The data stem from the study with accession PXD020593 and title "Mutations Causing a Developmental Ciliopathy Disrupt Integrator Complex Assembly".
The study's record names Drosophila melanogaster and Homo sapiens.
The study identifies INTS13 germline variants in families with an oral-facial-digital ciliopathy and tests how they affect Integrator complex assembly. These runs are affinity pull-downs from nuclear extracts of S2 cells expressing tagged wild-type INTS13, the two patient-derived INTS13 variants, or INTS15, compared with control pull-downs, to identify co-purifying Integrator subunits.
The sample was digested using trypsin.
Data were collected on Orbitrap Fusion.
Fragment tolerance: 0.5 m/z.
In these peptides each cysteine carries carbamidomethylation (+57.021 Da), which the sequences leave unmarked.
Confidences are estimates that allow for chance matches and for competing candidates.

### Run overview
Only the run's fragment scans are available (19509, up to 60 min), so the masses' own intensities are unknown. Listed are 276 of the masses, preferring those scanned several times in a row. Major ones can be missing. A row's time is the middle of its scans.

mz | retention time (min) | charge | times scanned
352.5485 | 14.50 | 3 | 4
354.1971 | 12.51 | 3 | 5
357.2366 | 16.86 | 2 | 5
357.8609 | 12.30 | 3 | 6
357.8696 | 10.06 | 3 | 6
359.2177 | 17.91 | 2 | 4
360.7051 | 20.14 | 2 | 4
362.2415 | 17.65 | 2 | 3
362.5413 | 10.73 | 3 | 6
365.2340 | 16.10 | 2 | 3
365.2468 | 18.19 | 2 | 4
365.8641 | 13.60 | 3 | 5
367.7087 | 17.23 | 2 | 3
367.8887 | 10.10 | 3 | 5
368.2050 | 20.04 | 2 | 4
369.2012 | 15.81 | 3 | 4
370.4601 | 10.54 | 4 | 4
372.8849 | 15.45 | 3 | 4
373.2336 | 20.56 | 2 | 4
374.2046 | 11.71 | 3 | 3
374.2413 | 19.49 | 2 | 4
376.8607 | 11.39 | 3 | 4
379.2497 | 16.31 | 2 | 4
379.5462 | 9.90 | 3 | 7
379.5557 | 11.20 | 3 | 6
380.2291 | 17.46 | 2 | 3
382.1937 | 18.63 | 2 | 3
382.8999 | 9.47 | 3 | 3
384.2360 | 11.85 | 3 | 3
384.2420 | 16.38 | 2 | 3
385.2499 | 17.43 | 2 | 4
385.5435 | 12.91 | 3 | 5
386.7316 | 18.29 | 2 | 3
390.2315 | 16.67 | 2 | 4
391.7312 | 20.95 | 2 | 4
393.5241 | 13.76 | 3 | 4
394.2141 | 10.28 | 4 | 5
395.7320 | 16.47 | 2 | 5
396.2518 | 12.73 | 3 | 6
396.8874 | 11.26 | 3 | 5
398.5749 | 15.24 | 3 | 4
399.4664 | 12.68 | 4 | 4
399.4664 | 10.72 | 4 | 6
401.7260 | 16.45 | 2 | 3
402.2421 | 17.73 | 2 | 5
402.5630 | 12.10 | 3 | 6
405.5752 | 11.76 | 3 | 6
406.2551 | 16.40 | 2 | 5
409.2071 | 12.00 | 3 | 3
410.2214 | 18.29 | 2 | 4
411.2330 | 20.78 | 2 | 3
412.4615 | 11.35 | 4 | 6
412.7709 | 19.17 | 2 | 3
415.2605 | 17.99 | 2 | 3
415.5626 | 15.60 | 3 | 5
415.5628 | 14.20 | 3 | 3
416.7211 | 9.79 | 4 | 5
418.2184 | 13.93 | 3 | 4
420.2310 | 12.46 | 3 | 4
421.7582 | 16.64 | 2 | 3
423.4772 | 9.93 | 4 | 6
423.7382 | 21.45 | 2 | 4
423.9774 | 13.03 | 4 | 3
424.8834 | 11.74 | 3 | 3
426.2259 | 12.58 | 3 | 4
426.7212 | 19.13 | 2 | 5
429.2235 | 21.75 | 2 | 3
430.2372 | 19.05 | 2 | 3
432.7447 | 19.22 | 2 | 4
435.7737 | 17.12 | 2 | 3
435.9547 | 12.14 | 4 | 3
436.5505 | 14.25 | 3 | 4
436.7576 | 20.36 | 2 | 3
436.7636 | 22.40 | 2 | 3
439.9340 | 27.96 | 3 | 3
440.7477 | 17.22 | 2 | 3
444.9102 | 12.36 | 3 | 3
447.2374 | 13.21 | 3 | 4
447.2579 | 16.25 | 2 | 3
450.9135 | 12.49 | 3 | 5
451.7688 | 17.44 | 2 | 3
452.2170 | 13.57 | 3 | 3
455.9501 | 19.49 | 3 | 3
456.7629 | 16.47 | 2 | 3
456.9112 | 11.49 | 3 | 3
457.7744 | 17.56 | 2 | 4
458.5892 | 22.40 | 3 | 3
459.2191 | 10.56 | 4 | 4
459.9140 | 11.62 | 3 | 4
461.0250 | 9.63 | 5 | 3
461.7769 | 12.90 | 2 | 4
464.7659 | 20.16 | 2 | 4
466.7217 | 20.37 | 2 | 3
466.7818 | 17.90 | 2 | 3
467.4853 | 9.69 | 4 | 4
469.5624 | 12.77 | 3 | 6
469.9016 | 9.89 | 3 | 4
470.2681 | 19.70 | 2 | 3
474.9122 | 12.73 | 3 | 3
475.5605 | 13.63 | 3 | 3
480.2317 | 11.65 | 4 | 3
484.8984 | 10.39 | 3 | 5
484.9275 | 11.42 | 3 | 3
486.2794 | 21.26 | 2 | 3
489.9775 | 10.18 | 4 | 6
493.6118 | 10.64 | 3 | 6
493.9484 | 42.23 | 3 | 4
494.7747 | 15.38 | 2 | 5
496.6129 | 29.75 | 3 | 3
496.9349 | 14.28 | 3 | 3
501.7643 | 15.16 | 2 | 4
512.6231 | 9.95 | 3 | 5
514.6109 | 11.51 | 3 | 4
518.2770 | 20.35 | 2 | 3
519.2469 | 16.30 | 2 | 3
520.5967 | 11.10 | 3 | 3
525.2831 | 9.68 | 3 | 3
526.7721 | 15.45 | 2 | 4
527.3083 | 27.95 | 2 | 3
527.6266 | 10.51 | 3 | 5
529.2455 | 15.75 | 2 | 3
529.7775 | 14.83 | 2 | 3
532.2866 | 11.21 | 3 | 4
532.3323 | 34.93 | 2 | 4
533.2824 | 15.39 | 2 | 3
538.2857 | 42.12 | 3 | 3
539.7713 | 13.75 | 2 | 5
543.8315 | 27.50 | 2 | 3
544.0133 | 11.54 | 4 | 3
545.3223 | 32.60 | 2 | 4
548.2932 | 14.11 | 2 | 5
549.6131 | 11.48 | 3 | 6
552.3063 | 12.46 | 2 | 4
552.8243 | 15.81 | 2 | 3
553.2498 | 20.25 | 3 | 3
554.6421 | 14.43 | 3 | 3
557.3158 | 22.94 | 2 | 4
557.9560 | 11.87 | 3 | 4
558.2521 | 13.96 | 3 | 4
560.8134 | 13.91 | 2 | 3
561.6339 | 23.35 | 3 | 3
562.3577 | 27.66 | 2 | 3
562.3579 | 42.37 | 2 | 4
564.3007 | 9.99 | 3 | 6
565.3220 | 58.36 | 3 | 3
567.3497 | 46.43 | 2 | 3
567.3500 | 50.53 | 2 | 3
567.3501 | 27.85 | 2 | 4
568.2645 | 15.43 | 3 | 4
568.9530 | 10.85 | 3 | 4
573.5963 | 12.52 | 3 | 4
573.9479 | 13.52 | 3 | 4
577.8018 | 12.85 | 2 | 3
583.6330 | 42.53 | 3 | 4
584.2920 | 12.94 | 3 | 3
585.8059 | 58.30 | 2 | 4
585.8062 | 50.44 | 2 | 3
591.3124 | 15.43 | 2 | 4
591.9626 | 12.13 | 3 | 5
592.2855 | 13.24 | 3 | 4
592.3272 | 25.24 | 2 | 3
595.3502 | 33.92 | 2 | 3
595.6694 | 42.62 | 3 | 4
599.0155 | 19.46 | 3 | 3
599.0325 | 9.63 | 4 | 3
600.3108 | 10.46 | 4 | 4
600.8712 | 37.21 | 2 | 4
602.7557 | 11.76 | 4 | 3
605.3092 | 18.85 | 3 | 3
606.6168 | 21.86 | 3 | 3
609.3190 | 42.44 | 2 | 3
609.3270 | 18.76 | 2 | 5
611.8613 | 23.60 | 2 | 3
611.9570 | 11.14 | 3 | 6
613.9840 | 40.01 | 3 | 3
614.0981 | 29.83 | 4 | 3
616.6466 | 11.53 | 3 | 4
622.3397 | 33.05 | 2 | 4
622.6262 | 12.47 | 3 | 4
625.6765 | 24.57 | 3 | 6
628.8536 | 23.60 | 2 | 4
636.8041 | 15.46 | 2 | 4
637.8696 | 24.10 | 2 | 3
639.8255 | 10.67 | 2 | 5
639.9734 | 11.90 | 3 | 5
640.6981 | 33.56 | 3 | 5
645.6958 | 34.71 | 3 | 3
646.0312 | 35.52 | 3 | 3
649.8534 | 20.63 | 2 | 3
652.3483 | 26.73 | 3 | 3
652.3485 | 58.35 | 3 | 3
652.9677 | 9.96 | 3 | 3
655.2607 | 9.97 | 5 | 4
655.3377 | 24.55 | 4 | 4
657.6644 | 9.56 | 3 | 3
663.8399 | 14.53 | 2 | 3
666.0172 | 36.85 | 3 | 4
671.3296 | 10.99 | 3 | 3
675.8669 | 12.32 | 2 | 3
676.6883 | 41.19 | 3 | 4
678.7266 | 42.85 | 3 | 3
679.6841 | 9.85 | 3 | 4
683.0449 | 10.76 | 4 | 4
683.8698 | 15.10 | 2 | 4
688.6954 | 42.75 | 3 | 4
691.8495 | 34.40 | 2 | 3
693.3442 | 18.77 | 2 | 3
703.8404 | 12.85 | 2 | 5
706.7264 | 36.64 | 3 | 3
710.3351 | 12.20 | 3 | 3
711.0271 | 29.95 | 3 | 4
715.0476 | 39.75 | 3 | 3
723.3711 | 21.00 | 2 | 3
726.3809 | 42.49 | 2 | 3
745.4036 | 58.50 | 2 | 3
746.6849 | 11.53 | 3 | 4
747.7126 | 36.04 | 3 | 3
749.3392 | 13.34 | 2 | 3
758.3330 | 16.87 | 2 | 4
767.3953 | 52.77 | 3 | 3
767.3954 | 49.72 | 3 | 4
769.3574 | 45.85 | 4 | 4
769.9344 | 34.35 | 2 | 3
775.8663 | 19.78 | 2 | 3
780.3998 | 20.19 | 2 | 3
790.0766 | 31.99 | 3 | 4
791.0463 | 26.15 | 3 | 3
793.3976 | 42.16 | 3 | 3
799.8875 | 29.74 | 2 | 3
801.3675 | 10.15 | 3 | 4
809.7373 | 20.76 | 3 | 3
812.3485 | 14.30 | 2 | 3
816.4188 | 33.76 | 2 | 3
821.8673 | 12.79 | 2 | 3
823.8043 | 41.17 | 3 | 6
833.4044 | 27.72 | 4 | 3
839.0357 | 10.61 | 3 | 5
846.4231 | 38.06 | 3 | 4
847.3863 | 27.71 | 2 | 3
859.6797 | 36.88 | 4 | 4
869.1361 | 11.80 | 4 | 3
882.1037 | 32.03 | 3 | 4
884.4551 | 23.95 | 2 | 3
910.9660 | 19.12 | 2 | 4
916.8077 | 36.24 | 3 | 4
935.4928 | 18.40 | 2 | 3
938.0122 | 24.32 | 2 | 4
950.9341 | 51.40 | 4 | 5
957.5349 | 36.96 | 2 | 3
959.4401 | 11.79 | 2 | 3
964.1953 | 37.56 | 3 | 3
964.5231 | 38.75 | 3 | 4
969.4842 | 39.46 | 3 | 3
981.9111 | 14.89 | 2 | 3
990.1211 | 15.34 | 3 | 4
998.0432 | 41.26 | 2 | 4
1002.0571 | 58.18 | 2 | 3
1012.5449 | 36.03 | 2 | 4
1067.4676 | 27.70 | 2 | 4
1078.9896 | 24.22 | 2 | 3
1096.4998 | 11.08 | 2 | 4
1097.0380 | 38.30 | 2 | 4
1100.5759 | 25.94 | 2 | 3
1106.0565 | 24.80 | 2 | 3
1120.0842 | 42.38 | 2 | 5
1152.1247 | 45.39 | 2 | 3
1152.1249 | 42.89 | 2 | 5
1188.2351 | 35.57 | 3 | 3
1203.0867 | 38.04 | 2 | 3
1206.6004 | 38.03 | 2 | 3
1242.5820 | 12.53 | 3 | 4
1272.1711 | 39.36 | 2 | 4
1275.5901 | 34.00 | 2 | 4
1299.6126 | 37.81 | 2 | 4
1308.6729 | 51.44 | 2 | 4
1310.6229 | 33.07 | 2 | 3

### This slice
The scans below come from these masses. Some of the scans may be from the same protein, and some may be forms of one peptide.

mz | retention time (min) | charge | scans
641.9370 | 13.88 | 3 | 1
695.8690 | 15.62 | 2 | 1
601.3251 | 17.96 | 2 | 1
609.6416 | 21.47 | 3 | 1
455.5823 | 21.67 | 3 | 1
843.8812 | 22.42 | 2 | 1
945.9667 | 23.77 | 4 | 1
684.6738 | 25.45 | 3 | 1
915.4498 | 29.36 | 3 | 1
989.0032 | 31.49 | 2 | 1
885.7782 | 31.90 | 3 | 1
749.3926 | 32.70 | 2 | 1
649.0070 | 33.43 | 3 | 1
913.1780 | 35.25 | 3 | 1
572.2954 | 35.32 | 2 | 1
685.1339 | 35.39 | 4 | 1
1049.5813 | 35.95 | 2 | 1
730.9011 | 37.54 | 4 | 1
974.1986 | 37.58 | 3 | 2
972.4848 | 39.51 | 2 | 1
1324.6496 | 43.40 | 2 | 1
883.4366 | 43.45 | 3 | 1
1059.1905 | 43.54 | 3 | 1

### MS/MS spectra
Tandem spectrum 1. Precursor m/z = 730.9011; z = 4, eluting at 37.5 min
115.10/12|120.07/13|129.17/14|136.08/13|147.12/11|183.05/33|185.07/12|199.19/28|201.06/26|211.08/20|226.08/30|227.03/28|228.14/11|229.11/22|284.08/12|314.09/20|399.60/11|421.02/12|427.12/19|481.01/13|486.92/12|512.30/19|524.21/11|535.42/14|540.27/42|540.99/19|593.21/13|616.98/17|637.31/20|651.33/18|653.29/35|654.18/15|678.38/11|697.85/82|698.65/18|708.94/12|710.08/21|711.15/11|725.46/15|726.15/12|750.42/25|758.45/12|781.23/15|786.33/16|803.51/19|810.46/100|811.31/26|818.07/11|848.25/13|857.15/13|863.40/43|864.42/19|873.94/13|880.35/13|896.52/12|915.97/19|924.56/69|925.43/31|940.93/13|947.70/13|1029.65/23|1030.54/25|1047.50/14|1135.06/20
Interpreted peaks:
147.12	y1 +K
284.08	y2 +H
781.23	y6
697.85	y11++
810.46	y13++ +PQ
924.56	y15++ +PM
1029.65	y17++ +PL
427.12	b4
653.29	b6 +LL
750.42	b7 +P
863.40	b8 +L
803.51	b15-H2O++
199.19	a2
512.30	a5
540.27	b5 or y4
651.33	b12++ or y5-NH3
654.18	b6 isotope
864.42	b8 isotope
Sequences that fit: {"LLAELLPLPLPMPQPLCDQLQQQHK": "99%"}
From: Protein virilizer (vir, Q9W1R5, Drosophila melanogaster)

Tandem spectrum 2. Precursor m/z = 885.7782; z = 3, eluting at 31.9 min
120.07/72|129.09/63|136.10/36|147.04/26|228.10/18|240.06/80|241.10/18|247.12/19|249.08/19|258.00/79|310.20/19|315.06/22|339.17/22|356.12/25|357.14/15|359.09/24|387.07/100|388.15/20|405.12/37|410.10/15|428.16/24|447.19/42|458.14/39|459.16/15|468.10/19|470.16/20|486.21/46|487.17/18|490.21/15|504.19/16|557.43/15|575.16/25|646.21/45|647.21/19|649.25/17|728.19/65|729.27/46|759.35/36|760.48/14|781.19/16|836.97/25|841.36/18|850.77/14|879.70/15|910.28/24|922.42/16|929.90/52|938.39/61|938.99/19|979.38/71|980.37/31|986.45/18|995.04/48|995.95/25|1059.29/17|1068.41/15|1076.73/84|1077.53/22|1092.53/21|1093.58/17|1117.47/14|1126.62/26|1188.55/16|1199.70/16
Interpreted peaks:
147.04	y1 +K
310.20	y2 +Y
447.19	y3 +H
575.16	y4 +Q
646.21	y5 +A
759.35	y6 +L
922.42	y7 +Y
979.38	y8 +G
490.21	y8++
1092.53	y9 +L
781.19	y13++
910.28	y15++ +EQ
938.39	y16++ +G
995.04	y17++ +L
1076.73	y18++ +Y
1199.70	y20++ +FV
258.00	b2 +EQ
405.12	b3 +F
504.19	b4 +V
129.09	y1-H2O
240.06	b2-H2O
387.07	b3-H2O
649.25	b5-H2O
879.70	p-H2O+++
120.07	imm(F)
136.10	imm(Y)
388.15	b3-H2O isotope
647.21	y5 isotope
760.48	y6 isotope
980.37	y8 isotope
1093.58	y9 isotope
Sequences that fit: {"EQFVYLGEQLNNQLGYLAQHYK": "99%"}
From: Protein virilizer (vir, Q9W1R5, Drosophila melanogaster)

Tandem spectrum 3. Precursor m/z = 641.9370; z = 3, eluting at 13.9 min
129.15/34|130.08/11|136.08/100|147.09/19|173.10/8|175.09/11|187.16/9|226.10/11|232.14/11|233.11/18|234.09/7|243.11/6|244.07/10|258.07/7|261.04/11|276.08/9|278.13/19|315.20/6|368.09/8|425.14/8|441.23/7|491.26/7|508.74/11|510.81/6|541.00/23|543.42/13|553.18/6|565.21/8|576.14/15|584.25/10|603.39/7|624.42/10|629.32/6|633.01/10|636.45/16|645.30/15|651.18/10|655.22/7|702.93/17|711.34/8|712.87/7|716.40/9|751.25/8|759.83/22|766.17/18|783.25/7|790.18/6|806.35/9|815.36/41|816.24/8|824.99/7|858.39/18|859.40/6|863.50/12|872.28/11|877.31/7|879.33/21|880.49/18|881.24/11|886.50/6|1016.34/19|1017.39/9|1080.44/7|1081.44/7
Interpreted peaks:
147.09	y1 +K
276.08	y2 +E
491.26	y4 +SQ
651.18	y5 +C
766.17	y6 +D
879.33	y7 +L
1016.34	y8 +H
508.74	y8++
565.21	y9++ +I
645.30	y10++ +C
702.93	y11++ +D
759.83	y12++ +N
278.13	b2 +YN
824.99	b13++
129.15	y1-H2O
258.07	y2-H2O
261.04	b2-NH3
136.08	imm(Y)
1017.39	y8 isotope
Sequences that fit: {"YNQNDCIHLDCSQEK": "99%"}
From: Protein virilizer (vir, Q9W1R5, Drosophila melanogaster)

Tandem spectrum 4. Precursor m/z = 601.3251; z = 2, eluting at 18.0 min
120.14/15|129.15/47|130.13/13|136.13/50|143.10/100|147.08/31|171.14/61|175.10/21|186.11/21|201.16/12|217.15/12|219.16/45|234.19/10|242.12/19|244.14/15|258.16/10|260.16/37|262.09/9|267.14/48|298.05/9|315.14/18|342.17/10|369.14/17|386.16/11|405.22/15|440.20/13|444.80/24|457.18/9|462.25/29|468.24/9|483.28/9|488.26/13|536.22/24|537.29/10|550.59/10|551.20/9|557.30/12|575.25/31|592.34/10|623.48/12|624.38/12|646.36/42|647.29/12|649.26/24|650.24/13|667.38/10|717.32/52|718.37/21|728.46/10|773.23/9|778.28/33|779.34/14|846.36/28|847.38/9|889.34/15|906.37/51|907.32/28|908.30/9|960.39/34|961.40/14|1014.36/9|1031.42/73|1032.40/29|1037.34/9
Interpreted peaks:
147.08	y1 +K
260.16	y2 +L
462.25	y4 +SD
575.25	y5 +L
646.36	y6 +A
717.32	y7 +A
846.36	y8 +E
960.39	y9 +N
1031.42	y10 +A
171.14	b2 +AV
242.12	b3 +A
557.30	y5-H2O
468.24	b5-NH3
143.10	a2
457.18	a5
592.34	p-H2O++
647.29	y6 isotope
718.37	y7 isotope
847.38	y8 isotope
961.40	y9 isotope
1032.40	y10 isotope
Sequences that fit: {"AVANEAALSDLK": "99%"}
From: Protein virilizer (vir, Q9W1R5, Drosophila melanogaster)

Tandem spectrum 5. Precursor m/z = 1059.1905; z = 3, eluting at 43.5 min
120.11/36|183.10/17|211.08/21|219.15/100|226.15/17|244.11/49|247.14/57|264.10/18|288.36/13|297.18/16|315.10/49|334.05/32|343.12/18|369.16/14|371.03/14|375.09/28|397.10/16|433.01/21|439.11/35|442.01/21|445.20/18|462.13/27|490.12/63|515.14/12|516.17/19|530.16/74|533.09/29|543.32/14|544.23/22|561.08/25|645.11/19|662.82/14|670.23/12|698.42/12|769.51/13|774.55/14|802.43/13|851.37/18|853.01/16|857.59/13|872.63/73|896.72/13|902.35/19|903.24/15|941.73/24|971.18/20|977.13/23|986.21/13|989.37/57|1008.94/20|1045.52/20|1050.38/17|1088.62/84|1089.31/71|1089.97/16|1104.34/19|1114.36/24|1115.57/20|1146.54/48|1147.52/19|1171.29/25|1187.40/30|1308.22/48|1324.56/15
Interpreted peaks:
530.16	y4
645.11	y5 +D
902.35	y8 +GSL
989.37	y9 +S
1088.62	y10 +V
1187.40	y11 +V
1324.56	y12 +H
662.82	y12++
1008.94	y18++
1089.31	y19++ +C
1146.54	y20++ +D
802.43	y21+++ +L
1308.22	y23++ +PL
872.63	y23+++
247.14	b2 +FV
375.09	b3 +Q
490.12	b4 +D
561.08	b5 +A
219.15	a2
462.13	a4
120.11	imm(F)
Sequences that fit: {"FVQDAPLLDCAFM(ox)DIVHVVSGSLDNQLR": "99%"}
From: Mitotic checkpoint control protein (Bub3, O76523, Drosophila melanogaster)

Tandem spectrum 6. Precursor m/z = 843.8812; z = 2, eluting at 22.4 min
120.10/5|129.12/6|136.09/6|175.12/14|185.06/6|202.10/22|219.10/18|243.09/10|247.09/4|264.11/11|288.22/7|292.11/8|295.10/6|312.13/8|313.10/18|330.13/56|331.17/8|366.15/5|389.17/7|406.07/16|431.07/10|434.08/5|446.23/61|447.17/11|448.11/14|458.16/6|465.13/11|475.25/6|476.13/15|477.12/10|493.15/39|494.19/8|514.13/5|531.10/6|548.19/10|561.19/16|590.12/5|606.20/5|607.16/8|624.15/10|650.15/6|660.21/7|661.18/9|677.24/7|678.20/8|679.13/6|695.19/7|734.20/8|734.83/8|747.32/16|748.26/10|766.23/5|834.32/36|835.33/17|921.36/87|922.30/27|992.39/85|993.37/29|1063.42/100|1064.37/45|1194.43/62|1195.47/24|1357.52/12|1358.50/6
Interpreted peaks:
175.12	y1 +R
288.22	y2 +L
389.17	y3 +T
446.23	y4 +G
561.19	y5 +D
747.32	y6 +W
834.32	y7 +S
921.36	y8 +S
992.39	y9 +A
1063.42	y10 +A
1194.43	y11 +M
1357.52	y12 +Y
202.10	b2 +SN
330.13	b3 +Q
493.15	b4 +Y
624.15	b5 +M
695.19	b6 +A
766.23	b7 +A
185.06	b2-NH3
312.13	b3-H2O
313.10	b3-NH3
475.25	b4-H2O
476.13	b4-NH3
606.20	b5-H2O
607.16	b5-NH3
677.24	b6-H2O
678.20	b6-NH3
465.13	a4
136.09	imm(Y)
447.17	y4 isotope
494.19	b4 isotope
835.33	y7 isotope
993.37	y9 isotope
1064.37	y10 isotope
1195.47	y11 isotope
1358.50	y12 isotope
Sequences that fit: {"SNQYMAASSWDGTLR": "99%"}
From: Mitotic checkpoint control protein (Bub3, O76523, Drosophila melanogaster)

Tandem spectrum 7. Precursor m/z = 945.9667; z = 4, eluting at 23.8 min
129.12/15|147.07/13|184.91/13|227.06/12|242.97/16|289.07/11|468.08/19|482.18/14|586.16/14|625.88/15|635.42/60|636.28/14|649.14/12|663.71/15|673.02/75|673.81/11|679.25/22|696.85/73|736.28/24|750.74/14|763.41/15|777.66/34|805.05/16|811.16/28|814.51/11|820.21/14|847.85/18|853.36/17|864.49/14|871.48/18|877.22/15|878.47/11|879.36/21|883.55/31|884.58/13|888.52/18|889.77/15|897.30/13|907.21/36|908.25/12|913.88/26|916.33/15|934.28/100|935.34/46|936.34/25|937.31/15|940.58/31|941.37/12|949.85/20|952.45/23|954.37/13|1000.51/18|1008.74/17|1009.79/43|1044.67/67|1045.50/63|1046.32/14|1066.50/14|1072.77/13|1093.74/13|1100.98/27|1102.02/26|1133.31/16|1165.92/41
Interpreted peaks:
147.07	y1 +K
679.25	y6
736.28	y7 +G
934.28	y9 +PT
1133.31	y11 +AQ
952.45	b17++
635.42	b17+++
673.02	b18+++ +L
1044.67	b19++ +A
696.85	b19+++
1165.92	b21++ +LE
777.66	b21+++
907.21	b25+++
129.12	y1-H2O
916.33	y9-H2O
227.06	b2-NH3
879.36	b8-NH3 or b16++
1100.98	b20++ or b31+++
935.34	y9 isotope
Sequences that fit: {"SRPPNTSRPPSLHVDDFLALETCGAQPTGPTGYNK": "90%"}
From: Protein virilizer (vir, Q9W1R5, Drosophila melanogaster)

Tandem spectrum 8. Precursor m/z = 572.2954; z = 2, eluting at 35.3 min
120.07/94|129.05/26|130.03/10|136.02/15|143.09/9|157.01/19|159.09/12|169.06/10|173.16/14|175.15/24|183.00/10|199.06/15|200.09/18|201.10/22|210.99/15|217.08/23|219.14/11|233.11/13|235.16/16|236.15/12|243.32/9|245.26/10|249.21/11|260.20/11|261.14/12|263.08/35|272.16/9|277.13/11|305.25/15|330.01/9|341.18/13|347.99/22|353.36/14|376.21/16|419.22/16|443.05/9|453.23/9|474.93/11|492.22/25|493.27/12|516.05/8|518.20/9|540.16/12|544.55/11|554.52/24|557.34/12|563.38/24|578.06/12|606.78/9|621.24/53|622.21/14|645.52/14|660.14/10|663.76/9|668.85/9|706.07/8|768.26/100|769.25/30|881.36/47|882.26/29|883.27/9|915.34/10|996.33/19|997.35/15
Interpreted peaks:
175.15	y1 +R
492.22	y4 +AVF
621.24	y5 +E
768.26	y6 +F
881.36	y7 +I
996.33	y8 +D
263.08	b2 +FD
376.21	b3 +I
157.01	y1-H2O
235.16	a2
347.99	a3
563.38	p-H2O++
622.21	y5 isotope
769.25	y6 isotope
882.26	y7 isotope
997.35	y8 isotope
Sequences that fit: {"FDIFEAVFR": "99%"}
From: Protein virilizer (vir, Q9W1R5, Drosophila melanogaster)

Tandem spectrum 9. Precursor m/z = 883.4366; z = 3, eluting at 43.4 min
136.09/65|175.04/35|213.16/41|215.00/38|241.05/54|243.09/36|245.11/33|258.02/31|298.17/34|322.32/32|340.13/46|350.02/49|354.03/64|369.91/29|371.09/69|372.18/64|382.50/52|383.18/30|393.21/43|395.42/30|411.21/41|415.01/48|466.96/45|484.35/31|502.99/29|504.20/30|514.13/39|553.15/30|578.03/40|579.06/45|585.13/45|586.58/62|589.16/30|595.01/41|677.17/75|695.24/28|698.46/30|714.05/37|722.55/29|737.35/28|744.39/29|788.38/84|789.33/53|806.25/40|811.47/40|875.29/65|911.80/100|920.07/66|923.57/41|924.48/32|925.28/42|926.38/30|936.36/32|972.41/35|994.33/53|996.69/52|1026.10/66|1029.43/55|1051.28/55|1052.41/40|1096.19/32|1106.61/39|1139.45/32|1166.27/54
Interpreted peaks:
175.04	y1 +R
466.96	y3 +YE
677.17	y5 +PI
806.25	y6 +E
920.07	y7 +N
1051.28	y8 +M
1166.27	y9 +D
350.02	b2 +YW
578.03	b4 +LD
136.09	imm(Y)
1052.41	y8 isotope
Sequences that fit: {"YWLDPLPIELIEDMNEPIYER": "99%"}
From: Protein virilizer (vir, Q9W1R5, Drosophila melanogaster)

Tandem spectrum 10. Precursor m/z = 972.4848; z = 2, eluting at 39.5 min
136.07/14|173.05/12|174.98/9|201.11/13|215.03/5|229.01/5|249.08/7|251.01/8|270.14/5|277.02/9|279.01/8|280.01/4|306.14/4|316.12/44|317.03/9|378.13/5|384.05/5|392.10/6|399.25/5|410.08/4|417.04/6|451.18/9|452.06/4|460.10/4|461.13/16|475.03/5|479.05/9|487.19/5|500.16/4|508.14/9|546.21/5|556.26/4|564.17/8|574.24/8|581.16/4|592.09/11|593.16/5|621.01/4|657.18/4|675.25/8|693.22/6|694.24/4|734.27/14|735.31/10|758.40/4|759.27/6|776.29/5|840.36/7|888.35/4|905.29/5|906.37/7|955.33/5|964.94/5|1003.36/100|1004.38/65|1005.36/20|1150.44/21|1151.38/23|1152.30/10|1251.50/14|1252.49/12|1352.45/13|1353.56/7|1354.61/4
Interpreted peaks:
174.98	y1 +R
306.14	y2 +M
508.14	y4 +MA
734.27	y6 +LI
906.37	y8 +GD
1003.36	y9 +P
1150.44	y10 +F
1251.50	y11 +T
1352.45	y12 +T
201.11	b2 +SL
316.12	b3 +D
479.05	b4 +Y
592.09	b5 +L
693.22	b6 +T
888.35	y8-H2O
461.13	b4-H2O
574.24	b5-H2O
675.25	b6-H2O
776.29	b7-H2O
173.05	a2
451.18	a4
564.17	a5
136.07	imm(Y)
593.16	b5 isotope
1004.38	y9 isotope
1252.49	y11 isotope
1353.56	y12 isotope
Sequences that fit: {"SLDYLTTFPGDLIMAMR": "99%"}
From: Protein virilizer (vir, Q9W1R5, Drosophila melanogaster)

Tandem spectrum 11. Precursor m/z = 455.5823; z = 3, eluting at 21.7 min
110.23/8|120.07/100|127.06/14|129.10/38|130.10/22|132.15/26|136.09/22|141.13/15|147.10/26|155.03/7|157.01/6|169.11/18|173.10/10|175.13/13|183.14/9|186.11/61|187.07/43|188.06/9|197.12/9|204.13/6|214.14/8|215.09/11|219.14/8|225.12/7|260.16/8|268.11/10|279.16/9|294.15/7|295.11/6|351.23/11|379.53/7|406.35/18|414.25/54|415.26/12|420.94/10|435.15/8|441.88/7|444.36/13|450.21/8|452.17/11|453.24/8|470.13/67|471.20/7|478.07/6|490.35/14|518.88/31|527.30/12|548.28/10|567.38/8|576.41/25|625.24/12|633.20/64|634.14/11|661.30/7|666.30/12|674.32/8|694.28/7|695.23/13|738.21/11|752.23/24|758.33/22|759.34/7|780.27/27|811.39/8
Interpreted peaks:
147.10	y1 +K
260.16	y2 +L
414.25	y4 +PG
527.30	y5 +I
811.39	y7 +HF
406.35	y7++
441.88	y8++ +A
490.35	y9++ +P
518.88	y10++ +G
576.41	y11++ +D
214.14	b2 +NV
129.10	y1-H2O
197.12	b2-NH3
186.11	a2
110.23	imm(H)
120.07	imm(F)
415.26	y4 isotope
Sequences that fit: {"NVDGPAHFIPGLK": "99%"}
From: Protein virilizer (vir, Q9W1R5, Drosophila melanogaster)

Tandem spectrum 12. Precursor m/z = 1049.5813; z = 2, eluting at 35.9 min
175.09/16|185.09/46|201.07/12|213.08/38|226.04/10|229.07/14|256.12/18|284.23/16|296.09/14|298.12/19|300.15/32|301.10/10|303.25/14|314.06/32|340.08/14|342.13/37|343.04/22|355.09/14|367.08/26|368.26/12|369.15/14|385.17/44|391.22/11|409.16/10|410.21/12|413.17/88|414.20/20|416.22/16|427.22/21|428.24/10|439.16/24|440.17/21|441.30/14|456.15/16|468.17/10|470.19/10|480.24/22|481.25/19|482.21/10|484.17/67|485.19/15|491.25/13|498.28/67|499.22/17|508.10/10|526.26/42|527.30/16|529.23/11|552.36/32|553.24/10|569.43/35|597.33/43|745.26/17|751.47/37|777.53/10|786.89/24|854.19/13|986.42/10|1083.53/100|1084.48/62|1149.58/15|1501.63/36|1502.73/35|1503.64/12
Interpreted peaks:
175.09	y1 +R
303.25	y2 +Q
416.22	y3 +L
529.23	y4 +L
745.26	y6 +SE
986.42	y8 +QL
1083.53	y9 +P
1501.63	y13
751.47	y13++
786.89	y14++ +A
213.08	b2 +LV
342.13	b3 +E
413.17	b4 +A
526.26	b5 +L
597.33	b6 +A
185.09	a2
314.06	a3
385.17	a4
498.28	a5
414.20	b4 isotope
527.30	b5 isotope
1084.48	y9 isotope
1502.73	y13 isotope
Sequences that fit: {"LVEALAPSSFPQLSELLQR": "99%"}
From: Protein virilizer (vir, Q9W1R5, Drosophila melanogaster)

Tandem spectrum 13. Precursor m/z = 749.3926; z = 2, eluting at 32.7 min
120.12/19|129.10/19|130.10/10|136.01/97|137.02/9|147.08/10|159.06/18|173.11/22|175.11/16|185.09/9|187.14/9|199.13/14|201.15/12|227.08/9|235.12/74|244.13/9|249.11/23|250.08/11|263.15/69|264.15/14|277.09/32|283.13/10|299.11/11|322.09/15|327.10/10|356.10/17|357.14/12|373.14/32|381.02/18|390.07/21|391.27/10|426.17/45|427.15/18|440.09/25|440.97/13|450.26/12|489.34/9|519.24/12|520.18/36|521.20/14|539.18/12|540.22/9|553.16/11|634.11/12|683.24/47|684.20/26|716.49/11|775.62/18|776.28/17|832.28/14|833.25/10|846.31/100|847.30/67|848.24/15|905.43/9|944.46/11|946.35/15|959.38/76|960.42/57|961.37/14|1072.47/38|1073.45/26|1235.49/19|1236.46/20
Interpreted peaks:
175.11	y1 +R
373.14	y3 +PT
520.18	y4 +F
683.24	y5 +Y
846.31	y6 +Y
959.38	y7 +L
1072.47	y8 +L
1235.49	y9 +Y
263.15	b2 +VY
426.17	b3 +Y
539.18	b4 +L
356.10	y3-NH3
235.12	a2
120.12	imm(F)
136.01	imm(Y)
427.15	b3 isotope
684.20	y5 isotope
847.30	y6 isotope
960.42	y7 isotope
1073.45	y8 isotope
Sequences that fit: {"VYYLLYYFPTR": "99%"}
From: Protein virilizer (vir, Q9W1R5, Drosophila melanogaster)

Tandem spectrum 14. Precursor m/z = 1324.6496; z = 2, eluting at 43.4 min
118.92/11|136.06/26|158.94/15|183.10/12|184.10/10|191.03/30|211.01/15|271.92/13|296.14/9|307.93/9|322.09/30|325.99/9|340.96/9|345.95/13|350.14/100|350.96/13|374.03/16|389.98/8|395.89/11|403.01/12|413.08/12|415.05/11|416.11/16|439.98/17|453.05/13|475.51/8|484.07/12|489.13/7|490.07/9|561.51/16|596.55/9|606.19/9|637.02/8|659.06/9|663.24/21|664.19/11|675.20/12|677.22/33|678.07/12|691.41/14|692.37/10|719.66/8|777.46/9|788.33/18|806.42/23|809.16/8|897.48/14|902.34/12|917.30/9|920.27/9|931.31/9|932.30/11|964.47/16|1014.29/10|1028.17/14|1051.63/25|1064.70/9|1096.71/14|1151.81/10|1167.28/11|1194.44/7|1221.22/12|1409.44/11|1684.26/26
Same neutral mass as scan 9, at another charge and at about the same time. Shared peaks include scan 9's b2, y5, y6, y7 and y8.
Interpreted peaks:
677.22	y5
806.42	y6 +E
920.27	y7 +N
1051.63	y8 +M
350.14	b2 +YW
675.20	b5 +LDP
788.33	b6 +L
902.34	y7-H2O
322.09	a2
158.94	imm(W)
350.96	b2 isotope
678.07	y5 isotope
Sequences that fit: {"YWLDPLPIELIEDMNEPIYER": "90%"}
From: Protein virilizer (vir, Q9W1R5, Drosophila melanogaster)

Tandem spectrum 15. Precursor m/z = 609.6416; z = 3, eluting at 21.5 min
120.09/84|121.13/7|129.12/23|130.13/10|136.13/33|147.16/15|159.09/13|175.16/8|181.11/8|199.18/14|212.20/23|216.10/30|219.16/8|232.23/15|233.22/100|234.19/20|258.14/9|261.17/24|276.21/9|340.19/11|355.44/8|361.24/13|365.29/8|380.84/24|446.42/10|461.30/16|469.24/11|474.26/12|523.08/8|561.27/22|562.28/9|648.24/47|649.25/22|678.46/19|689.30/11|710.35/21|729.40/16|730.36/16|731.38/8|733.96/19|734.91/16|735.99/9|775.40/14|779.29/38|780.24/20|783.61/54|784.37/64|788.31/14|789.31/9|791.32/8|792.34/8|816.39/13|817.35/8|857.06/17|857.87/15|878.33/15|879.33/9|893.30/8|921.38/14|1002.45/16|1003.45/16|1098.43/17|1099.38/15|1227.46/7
Interpreted peaks:
175.16	y1 +R
232.23	y2 +G
361.24	y3 +E
181.11	y3++
474.26	y4 +I
561.27	y5 +S
648.24	y6 +S
779.29	y7 +M
878.33	y8 +V
1098.43	y10 +GY
1227.46	y11 +E
678.46	y12++ +K
784.37	y14++ +PN
523.08	y14+++
261.17	b2 +LF
729.40	b6
365.29	b6++
733.96	b13++
340.19	b3-H2O
233.22	a2
120.09	imm(F)
136.13	imm(Y)
562.28	y5 isotope
649.25	y6 isotope
780.24	y7 isotope
879.33	y8 isotope
1099.38	y10 isotope
Sequences that fit: {"LFPNKEGYVMSSIEGR": "99%"}
From: a variant or close relative of Mitotic checkpoint control protein (Bub3, O76523, Drosophila melanogaster)

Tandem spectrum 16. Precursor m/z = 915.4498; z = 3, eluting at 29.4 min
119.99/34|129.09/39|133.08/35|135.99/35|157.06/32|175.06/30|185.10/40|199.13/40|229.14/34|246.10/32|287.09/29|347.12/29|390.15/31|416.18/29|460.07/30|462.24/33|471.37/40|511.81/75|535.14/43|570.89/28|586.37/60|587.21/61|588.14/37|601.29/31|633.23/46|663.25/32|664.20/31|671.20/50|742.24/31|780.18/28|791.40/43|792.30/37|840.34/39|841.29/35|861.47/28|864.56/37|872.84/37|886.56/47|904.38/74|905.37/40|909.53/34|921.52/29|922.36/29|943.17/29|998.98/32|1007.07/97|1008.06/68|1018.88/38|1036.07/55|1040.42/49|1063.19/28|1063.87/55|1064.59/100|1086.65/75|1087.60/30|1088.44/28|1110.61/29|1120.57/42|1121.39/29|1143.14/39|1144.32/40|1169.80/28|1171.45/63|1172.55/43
Interpreted peaks:
175.06	y1 +R
390.15	y3 +SK
633.23	y6 +AGD
1171.45	y11
780.18	y14++ +CLN
886.56	y16++ +NV
922.36	y17++ +A
1036.07	y19++ +DL
1086.65	y20++ +T
1143.14	y21++ +L
185.10	b2 +IA
460.07	b4 +CD
287.09	b5++ +L
1007.07	b18++
1120.57	b21++ +VAG
157.06	a2 or y1-H2O
909.53	p-H2O+++
1172.55	y11 isotope
Sequences that fit: {"IACDLTDLANVCLNPDLNVAGDSKR": "99%"}
From: Protein virilizer (vir, Q9W1R5, Drosophila melanogaster)

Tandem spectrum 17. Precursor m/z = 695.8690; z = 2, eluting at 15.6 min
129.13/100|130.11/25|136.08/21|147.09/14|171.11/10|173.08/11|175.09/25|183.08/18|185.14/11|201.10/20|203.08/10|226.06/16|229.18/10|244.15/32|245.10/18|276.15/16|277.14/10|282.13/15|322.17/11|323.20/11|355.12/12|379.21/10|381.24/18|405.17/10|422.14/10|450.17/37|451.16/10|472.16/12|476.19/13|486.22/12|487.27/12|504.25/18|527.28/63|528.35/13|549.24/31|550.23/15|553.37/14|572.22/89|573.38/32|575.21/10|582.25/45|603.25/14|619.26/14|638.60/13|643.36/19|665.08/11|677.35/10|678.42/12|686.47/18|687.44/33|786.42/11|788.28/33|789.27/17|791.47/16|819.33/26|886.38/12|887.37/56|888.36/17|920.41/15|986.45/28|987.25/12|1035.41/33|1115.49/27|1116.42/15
Interpreted peaks:
175.09	y1 +R
572.22	y5
788.28	y7 +TD
887.37	y8 +V
986.45	y9 +V
1115.49	y10 +E
276.15	b2 +KF
405.17	b3 +E
504.25	b4 +V
603.25	b5 +V
819.33	b7 +TD
486.22	b4-H2O
487.27	b4-NH3
476.19	a4
575.21	a5
573.38	y5 isotope
789.27	y7 isotope
888.36	y8 isotope
987.25	y9 isotope
1116.42	y10 isotope
Sequences that fit: {"KFEVVTDPTAQR": "99%"}
From: Protein virilizer (vir, Q9W1R5, Drosophila melanogaster)

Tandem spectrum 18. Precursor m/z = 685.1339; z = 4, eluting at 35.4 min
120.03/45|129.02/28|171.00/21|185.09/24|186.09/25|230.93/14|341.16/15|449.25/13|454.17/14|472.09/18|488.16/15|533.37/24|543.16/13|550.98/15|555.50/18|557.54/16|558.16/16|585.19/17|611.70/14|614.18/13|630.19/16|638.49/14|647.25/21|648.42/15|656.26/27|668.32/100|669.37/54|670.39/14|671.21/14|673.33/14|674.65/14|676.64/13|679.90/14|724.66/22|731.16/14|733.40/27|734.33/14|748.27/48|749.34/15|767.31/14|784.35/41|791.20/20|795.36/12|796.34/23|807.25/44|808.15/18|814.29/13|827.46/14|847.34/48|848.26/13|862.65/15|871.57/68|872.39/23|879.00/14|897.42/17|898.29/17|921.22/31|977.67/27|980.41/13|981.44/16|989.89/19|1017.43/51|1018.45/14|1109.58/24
Interpreted peaks:
668.32	y6
796.34	y7 +K
980.41	y9 +LA
1109.58	y10 +E
555.50	y10++
733.40	y13++ +QDI
807.25	y14++ +F
871.57	y15++ +E
921.22	y16++ +V
977.67	y17++ +L
171.00	b2 +LG
472.09	b5 +ATE
585.19	b6 +L
656.26	b7 +A
784.35	b8 +Q
897.42	b9 +L
454.17	b5-H2O
767.31	b8-NH3
120.03	imm(F)
Sequences that fit: {"LGATELAQLVEFQDIELAKPPVLSR": "99%"}
From: Protein virilizer (vir, Q9W1R5, Drosophila melanogaster)

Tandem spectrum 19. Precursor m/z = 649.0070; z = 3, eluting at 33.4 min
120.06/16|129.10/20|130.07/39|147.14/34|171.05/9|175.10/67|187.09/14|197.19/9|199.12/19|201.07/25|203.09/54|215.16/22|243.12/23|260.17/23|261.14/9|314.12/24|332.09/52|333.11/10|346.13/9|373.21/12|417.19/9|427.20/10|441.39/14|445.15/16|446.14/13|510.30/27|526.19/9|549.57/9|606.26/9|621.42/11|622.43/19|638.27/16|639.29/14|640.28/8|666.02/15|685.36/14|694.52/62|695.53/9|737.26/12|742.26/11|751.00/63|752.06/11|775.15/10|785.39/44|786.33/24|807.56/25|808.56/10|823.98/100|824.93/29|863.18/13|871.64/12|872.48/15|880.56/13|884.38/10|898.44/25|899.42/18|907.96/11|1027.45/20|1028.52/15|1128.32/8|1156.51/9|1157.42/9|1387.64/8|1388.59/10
Interpreted peaks:
147.14	y1 +K
260.17	y2 +L
373.21	y3 +L
187.09	y3++
510.30	y4 +H
638.27	y5 +Q
785.39	y6 +F
898.44	y7 +L
1027.45	y8 +E
1156.51	y9 +E
622.43	y10++ +S
666.02	y11++ +S
1387.64	y12 +G
694.52	y12++
751.00	y13++ +L
807.56	y14++ +L
907.96	y16++ +AE
203.09	b2 +MA
332.09	b3 +E
445.15	b4 +L
129.10	y1-H2O
130.07	y1-NH3
243.12	y2-NH3
880.56	y7-H2O
314.12	b3-H2O
427.20	b4-H2O
175.10	a2
417.19	a4
120.06	imm(F)
786.33	y6 isotope
899.42	y7 isotope
1028.52	y8 isotope
Sequences that fit: {"MAELLGSSEELFQHLLK": "99%"}
From: Protein virilizer (vir, Q9W1R5, Drosophila melanogaster)

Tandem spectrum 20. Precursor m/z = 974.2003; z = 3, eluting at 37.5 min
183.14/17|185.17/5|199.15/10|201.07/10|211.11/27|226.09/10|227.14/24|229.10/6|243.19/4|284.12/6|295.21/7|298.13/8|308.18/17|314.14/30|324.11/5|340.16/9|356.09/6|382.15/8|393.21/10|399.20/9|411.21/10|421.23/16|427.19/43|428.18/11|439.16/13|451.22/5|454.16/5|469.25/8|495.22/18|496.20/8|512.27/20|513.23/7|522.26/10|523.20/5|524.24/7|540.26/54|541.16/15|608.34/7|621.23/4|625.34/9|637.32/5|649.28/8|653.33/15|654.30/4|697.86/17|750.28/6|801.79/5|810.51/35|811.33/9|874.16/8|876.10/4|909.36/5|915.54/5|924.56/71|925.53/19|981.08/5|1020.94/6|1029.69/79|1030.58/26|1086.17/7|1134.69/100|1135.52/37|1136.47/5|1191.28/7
Same neutral mass as scan 1, at another charge and at about the same time. Recurring here: that scan's b4, b6, b7, y2, y11++, y13++, y15++ and y17++.
Interpreted peaks:
284.12	y2 +HK
909.36	y7
649.28	y10++ +LCD
697.86	y11++ +P
810.51	y13++ +PQ
876.10	y14++ +M
924.56	y15++ +P
981.08	y16++ +L
1029.69	y17++ +P
1086.17	y18++ +L
1134.69	y19++ +P
227.14	b2 +LL
298.13	b3 +A
427.19	b4 +E
653.33	b6 +LL
750.28	b7 +P
915.54	y15-H2O++
199.15	a2
399.20	a4
512.27	a5
625.34	a6
522.26	b5-H2O or y4-H2O
540.26	y4 or b5
428.18	b4 isotope
654.30	b6 isotope
Sequences that fit: {"LLAELLPLPLPMPQPLCDQLQQQHK": "99%"}
From: Protein virilizer (vir, Q9W1R5, Drosophila melanogaster)

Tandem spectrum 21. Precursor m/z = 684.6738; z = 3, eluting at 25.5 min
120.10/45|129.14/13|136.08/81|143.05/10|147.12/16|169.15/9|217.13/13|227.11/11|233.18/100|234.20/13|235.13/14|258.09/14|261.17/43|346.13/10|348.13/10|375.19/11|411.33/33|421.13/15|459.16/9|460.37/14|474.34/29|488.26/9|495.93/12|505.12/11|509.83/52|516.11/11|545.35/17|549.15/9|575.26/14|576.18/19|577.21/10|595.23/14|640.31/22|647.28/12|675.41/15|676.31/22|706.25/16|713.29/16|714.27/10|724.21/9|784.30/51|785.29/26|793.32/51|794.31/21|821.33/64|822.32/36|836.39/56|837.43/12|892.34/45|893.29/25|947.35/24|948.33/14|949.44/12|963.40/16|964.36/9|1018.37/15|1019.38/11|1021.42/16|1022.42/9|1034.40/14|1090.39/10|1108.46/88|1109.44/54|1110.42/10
Interpreted peaks:
147.12	y1 +K
595.23	y5
724.21	y6 +E
821.33	y7 +P
411.33	y7++
892.34	y8 +A
963.40	y9 +A
1034.40	y10 +A
713.29	b6
784.30	b7 +A
947.35	b8 +Y
474.34	b8++
1018.37	b9 +A
509.83	b9++
545.35	b10++ +A
706.25	y6-H2O
136.08	imm(Y)
714.27	b6 isotope
785.29	b7 isotope
822.32	y7 isotope
893.29	y8 isotope
948.33	b8 isotope
964.36	y9 isotope
1019.38	b9 isotope
Sequences that fit: {"YHLDAIAYAAAAPEYDAVK": "99%"}
From: Protein virilizer (vir, Q9W1R5, Drosophila melanogaster)

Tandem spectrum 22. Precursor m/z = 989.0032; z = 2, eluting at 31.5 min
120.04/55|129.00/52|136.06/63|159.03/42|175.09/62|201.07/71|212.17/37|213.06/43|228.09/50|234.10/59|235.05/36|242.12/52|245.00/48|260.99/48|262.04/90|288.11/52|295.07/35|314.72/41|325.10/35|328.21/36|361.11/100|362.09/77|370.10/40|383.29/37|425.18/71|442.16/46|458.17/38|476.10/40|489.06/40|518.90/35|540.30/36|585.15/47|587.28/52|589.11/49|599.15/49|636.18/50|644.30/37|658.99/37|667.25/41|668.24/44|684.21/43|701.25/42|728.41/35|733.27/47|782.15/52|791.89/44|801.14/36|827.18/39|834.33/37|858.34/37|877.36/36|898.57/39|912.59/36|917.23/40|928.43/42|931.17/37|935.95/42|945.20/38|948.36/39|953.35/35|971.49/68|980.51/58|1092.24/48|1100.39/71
Interpreted peaks:
175.09	y1 +R
288.11	y2 +L
425.18	y3 +H
667.25	y5 +EL
953.35	y8 +GND
1100.39	y9 +F
858.34	y14++
262.04	b2 +NF
361.11	b3 +V
877.36	b7
245.00	b2-NH3
234.10	a2
120.04	imm(F)
Sequences that fit: {"NFVLQQFFGNDELHLR": "99%"}
From: Protein virilizer (vir, Q9W1R5, Drosophila melanogaster)

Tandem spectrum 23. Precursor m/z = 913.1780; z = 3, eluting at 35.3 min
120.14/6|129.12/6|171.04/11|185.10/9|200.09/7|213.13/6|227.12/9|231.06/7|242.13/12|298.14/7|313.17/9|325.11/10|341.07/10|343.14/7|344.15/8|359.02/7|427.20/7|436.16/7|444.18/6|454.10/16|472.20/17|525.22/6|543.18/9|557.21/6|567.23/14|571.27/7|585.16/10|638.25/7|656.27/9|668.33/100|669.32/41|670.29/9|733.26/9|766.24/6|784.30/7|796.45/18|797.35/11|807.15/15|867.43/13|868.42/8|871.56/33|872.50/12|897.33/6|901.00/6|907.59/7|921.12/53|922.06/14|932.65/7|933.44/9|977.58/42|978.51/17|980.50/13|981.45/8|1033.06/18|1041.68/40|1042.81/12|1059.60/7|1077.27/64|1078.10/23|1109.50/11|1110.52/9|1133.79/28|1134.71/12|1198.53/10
The same neutral mass as scan 18, at another charge and at about the same time. Recurring here: that scan's y7, y9, y10, y13++, y14++, y15++, y16++ and y17++.
Interpreted peaks:
571.27	y5
668.33	y6 +P
796.45	y7 +K
867.43	y8 +A
980.50	y9 +L
1109.50	y10 +E
733.26	y13++ +QDI
807.15	y14++ +F
871.56	y15++ +E
921.12	y16++ +V
977.58	y17++ +L
1041.68	y18++ +Q
1077.27	y19++ +A
1133.79	y20++ +L
1198.53	y21++ +E
171.04	b2 +LG
242.13	b3 +A
343.14	b4 +T
472.20	b5 +E
585.16	b6 +L
656.27	b7 +A
784.30	b8 +Q
897.33	b9 +L
325.11	b4-H2O
454.10	b5-H2O
567.23	b6-H2O
638.25	b7-H2O
766.24	b8-H2O
444.18	a5
557.21	a6
120.14	imm(F)
797.35	y7 isotope
868.42	y8 isotope
981.45	y9 isotope
1110.52	y10 isotope
Sequences that fit: {"LGATELAQLVEFQDIELAKPPVLSR": "99%"}
From: Protein virilizer (vir, Q9W1R5, Drosophila melanogaster)

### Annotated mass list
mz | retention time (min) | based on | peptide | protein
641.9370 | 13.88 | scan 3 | YNQNDCIHLDCSQEK | vir
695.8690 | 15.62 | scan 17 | KFEVVTDPTAQR | vir
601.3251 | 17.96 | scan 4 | AVANEAALSDLK | vir
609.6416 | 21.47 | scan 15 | LFPNKEGYVMSSIEGR | a variant or close relative of Bub3
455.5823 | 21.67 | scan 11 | NVDGPAHFIPGLK | vir
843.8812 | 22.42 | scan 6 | SNQYMAASSWDGTLR | Bub3
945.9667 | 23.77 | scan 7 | SRPPNTSRPPSLHVDDFLALETCGAQPTGPTGYNK | vir
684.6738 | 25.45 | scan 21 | YHLDAIAYAAAAPEYDAVK | vir
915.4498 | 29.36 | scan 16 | IACDLTDLANVCLNPDLNVAGDSKR | vir
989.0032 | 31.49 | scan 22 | NFVLQQFFGNDELHLR | vir
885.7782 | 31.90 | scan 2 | EQFVYLGEQLNNQLGYLAQHYK | vir
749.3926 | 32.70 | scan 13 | VYYLLYYFPTR | vir
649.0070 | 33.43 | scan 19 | MAELLGSSEELFQHLLK | vir
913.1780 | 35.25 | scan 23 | LGATELAQLVEFQDIELAKPPVLSR | vir
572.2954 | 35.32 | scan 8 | FDIFEAVFR | vir
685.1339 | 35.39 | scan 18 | LGATELAQLVEFQDIELAKPPVLSR | vir
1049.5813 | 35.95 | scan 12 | LVEALAPSSFPQLSELLQR | vir
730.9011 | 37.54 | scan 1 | LLAELLPLPLPMPQPLCDQLQQQHK | vir
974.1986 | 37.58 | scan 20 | LLAELLPLPLPMPQPLCDQLQQQHK | vir
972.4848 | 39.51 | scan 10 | SLDYLTTFPGDLIMAMR | vir
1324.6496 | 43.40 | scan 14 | YWLDPLPIELIEDMNEPIYER | vir
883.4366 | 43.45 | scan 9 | YWLDPLPIELIEDMNEPIYER | vir
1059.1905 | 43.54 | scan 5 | FVQDAPLLDCAFM(ox)DIVHVVSGSLDNQLR | Bub3

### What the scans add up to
- Scans 1, 2, 3, 4, 7, 8, 9, 10, 11, 12, 13, 14, 16, 17, 18, 19, 20, 21, 22 and 23: 17 peptides of Protein virilizer (vir, Q9W1R5, Drosophila melanogaster). These scans cover residues 92-106, 451-472, 475-490, 524-540, 544-552, 688-699, 864-882, 1020-1036, 1144-1154, 1201-1238, 1262-1280, 1509-1533, 1543-1554, 1631-1676 and 1738-1772 of its 1854 residues.
- Scans 5, 6 and 15: 3 peptides of Mitotic checkpoint control protein (Bub3, O76523, Drosophila melanogaster) or of its close relatives.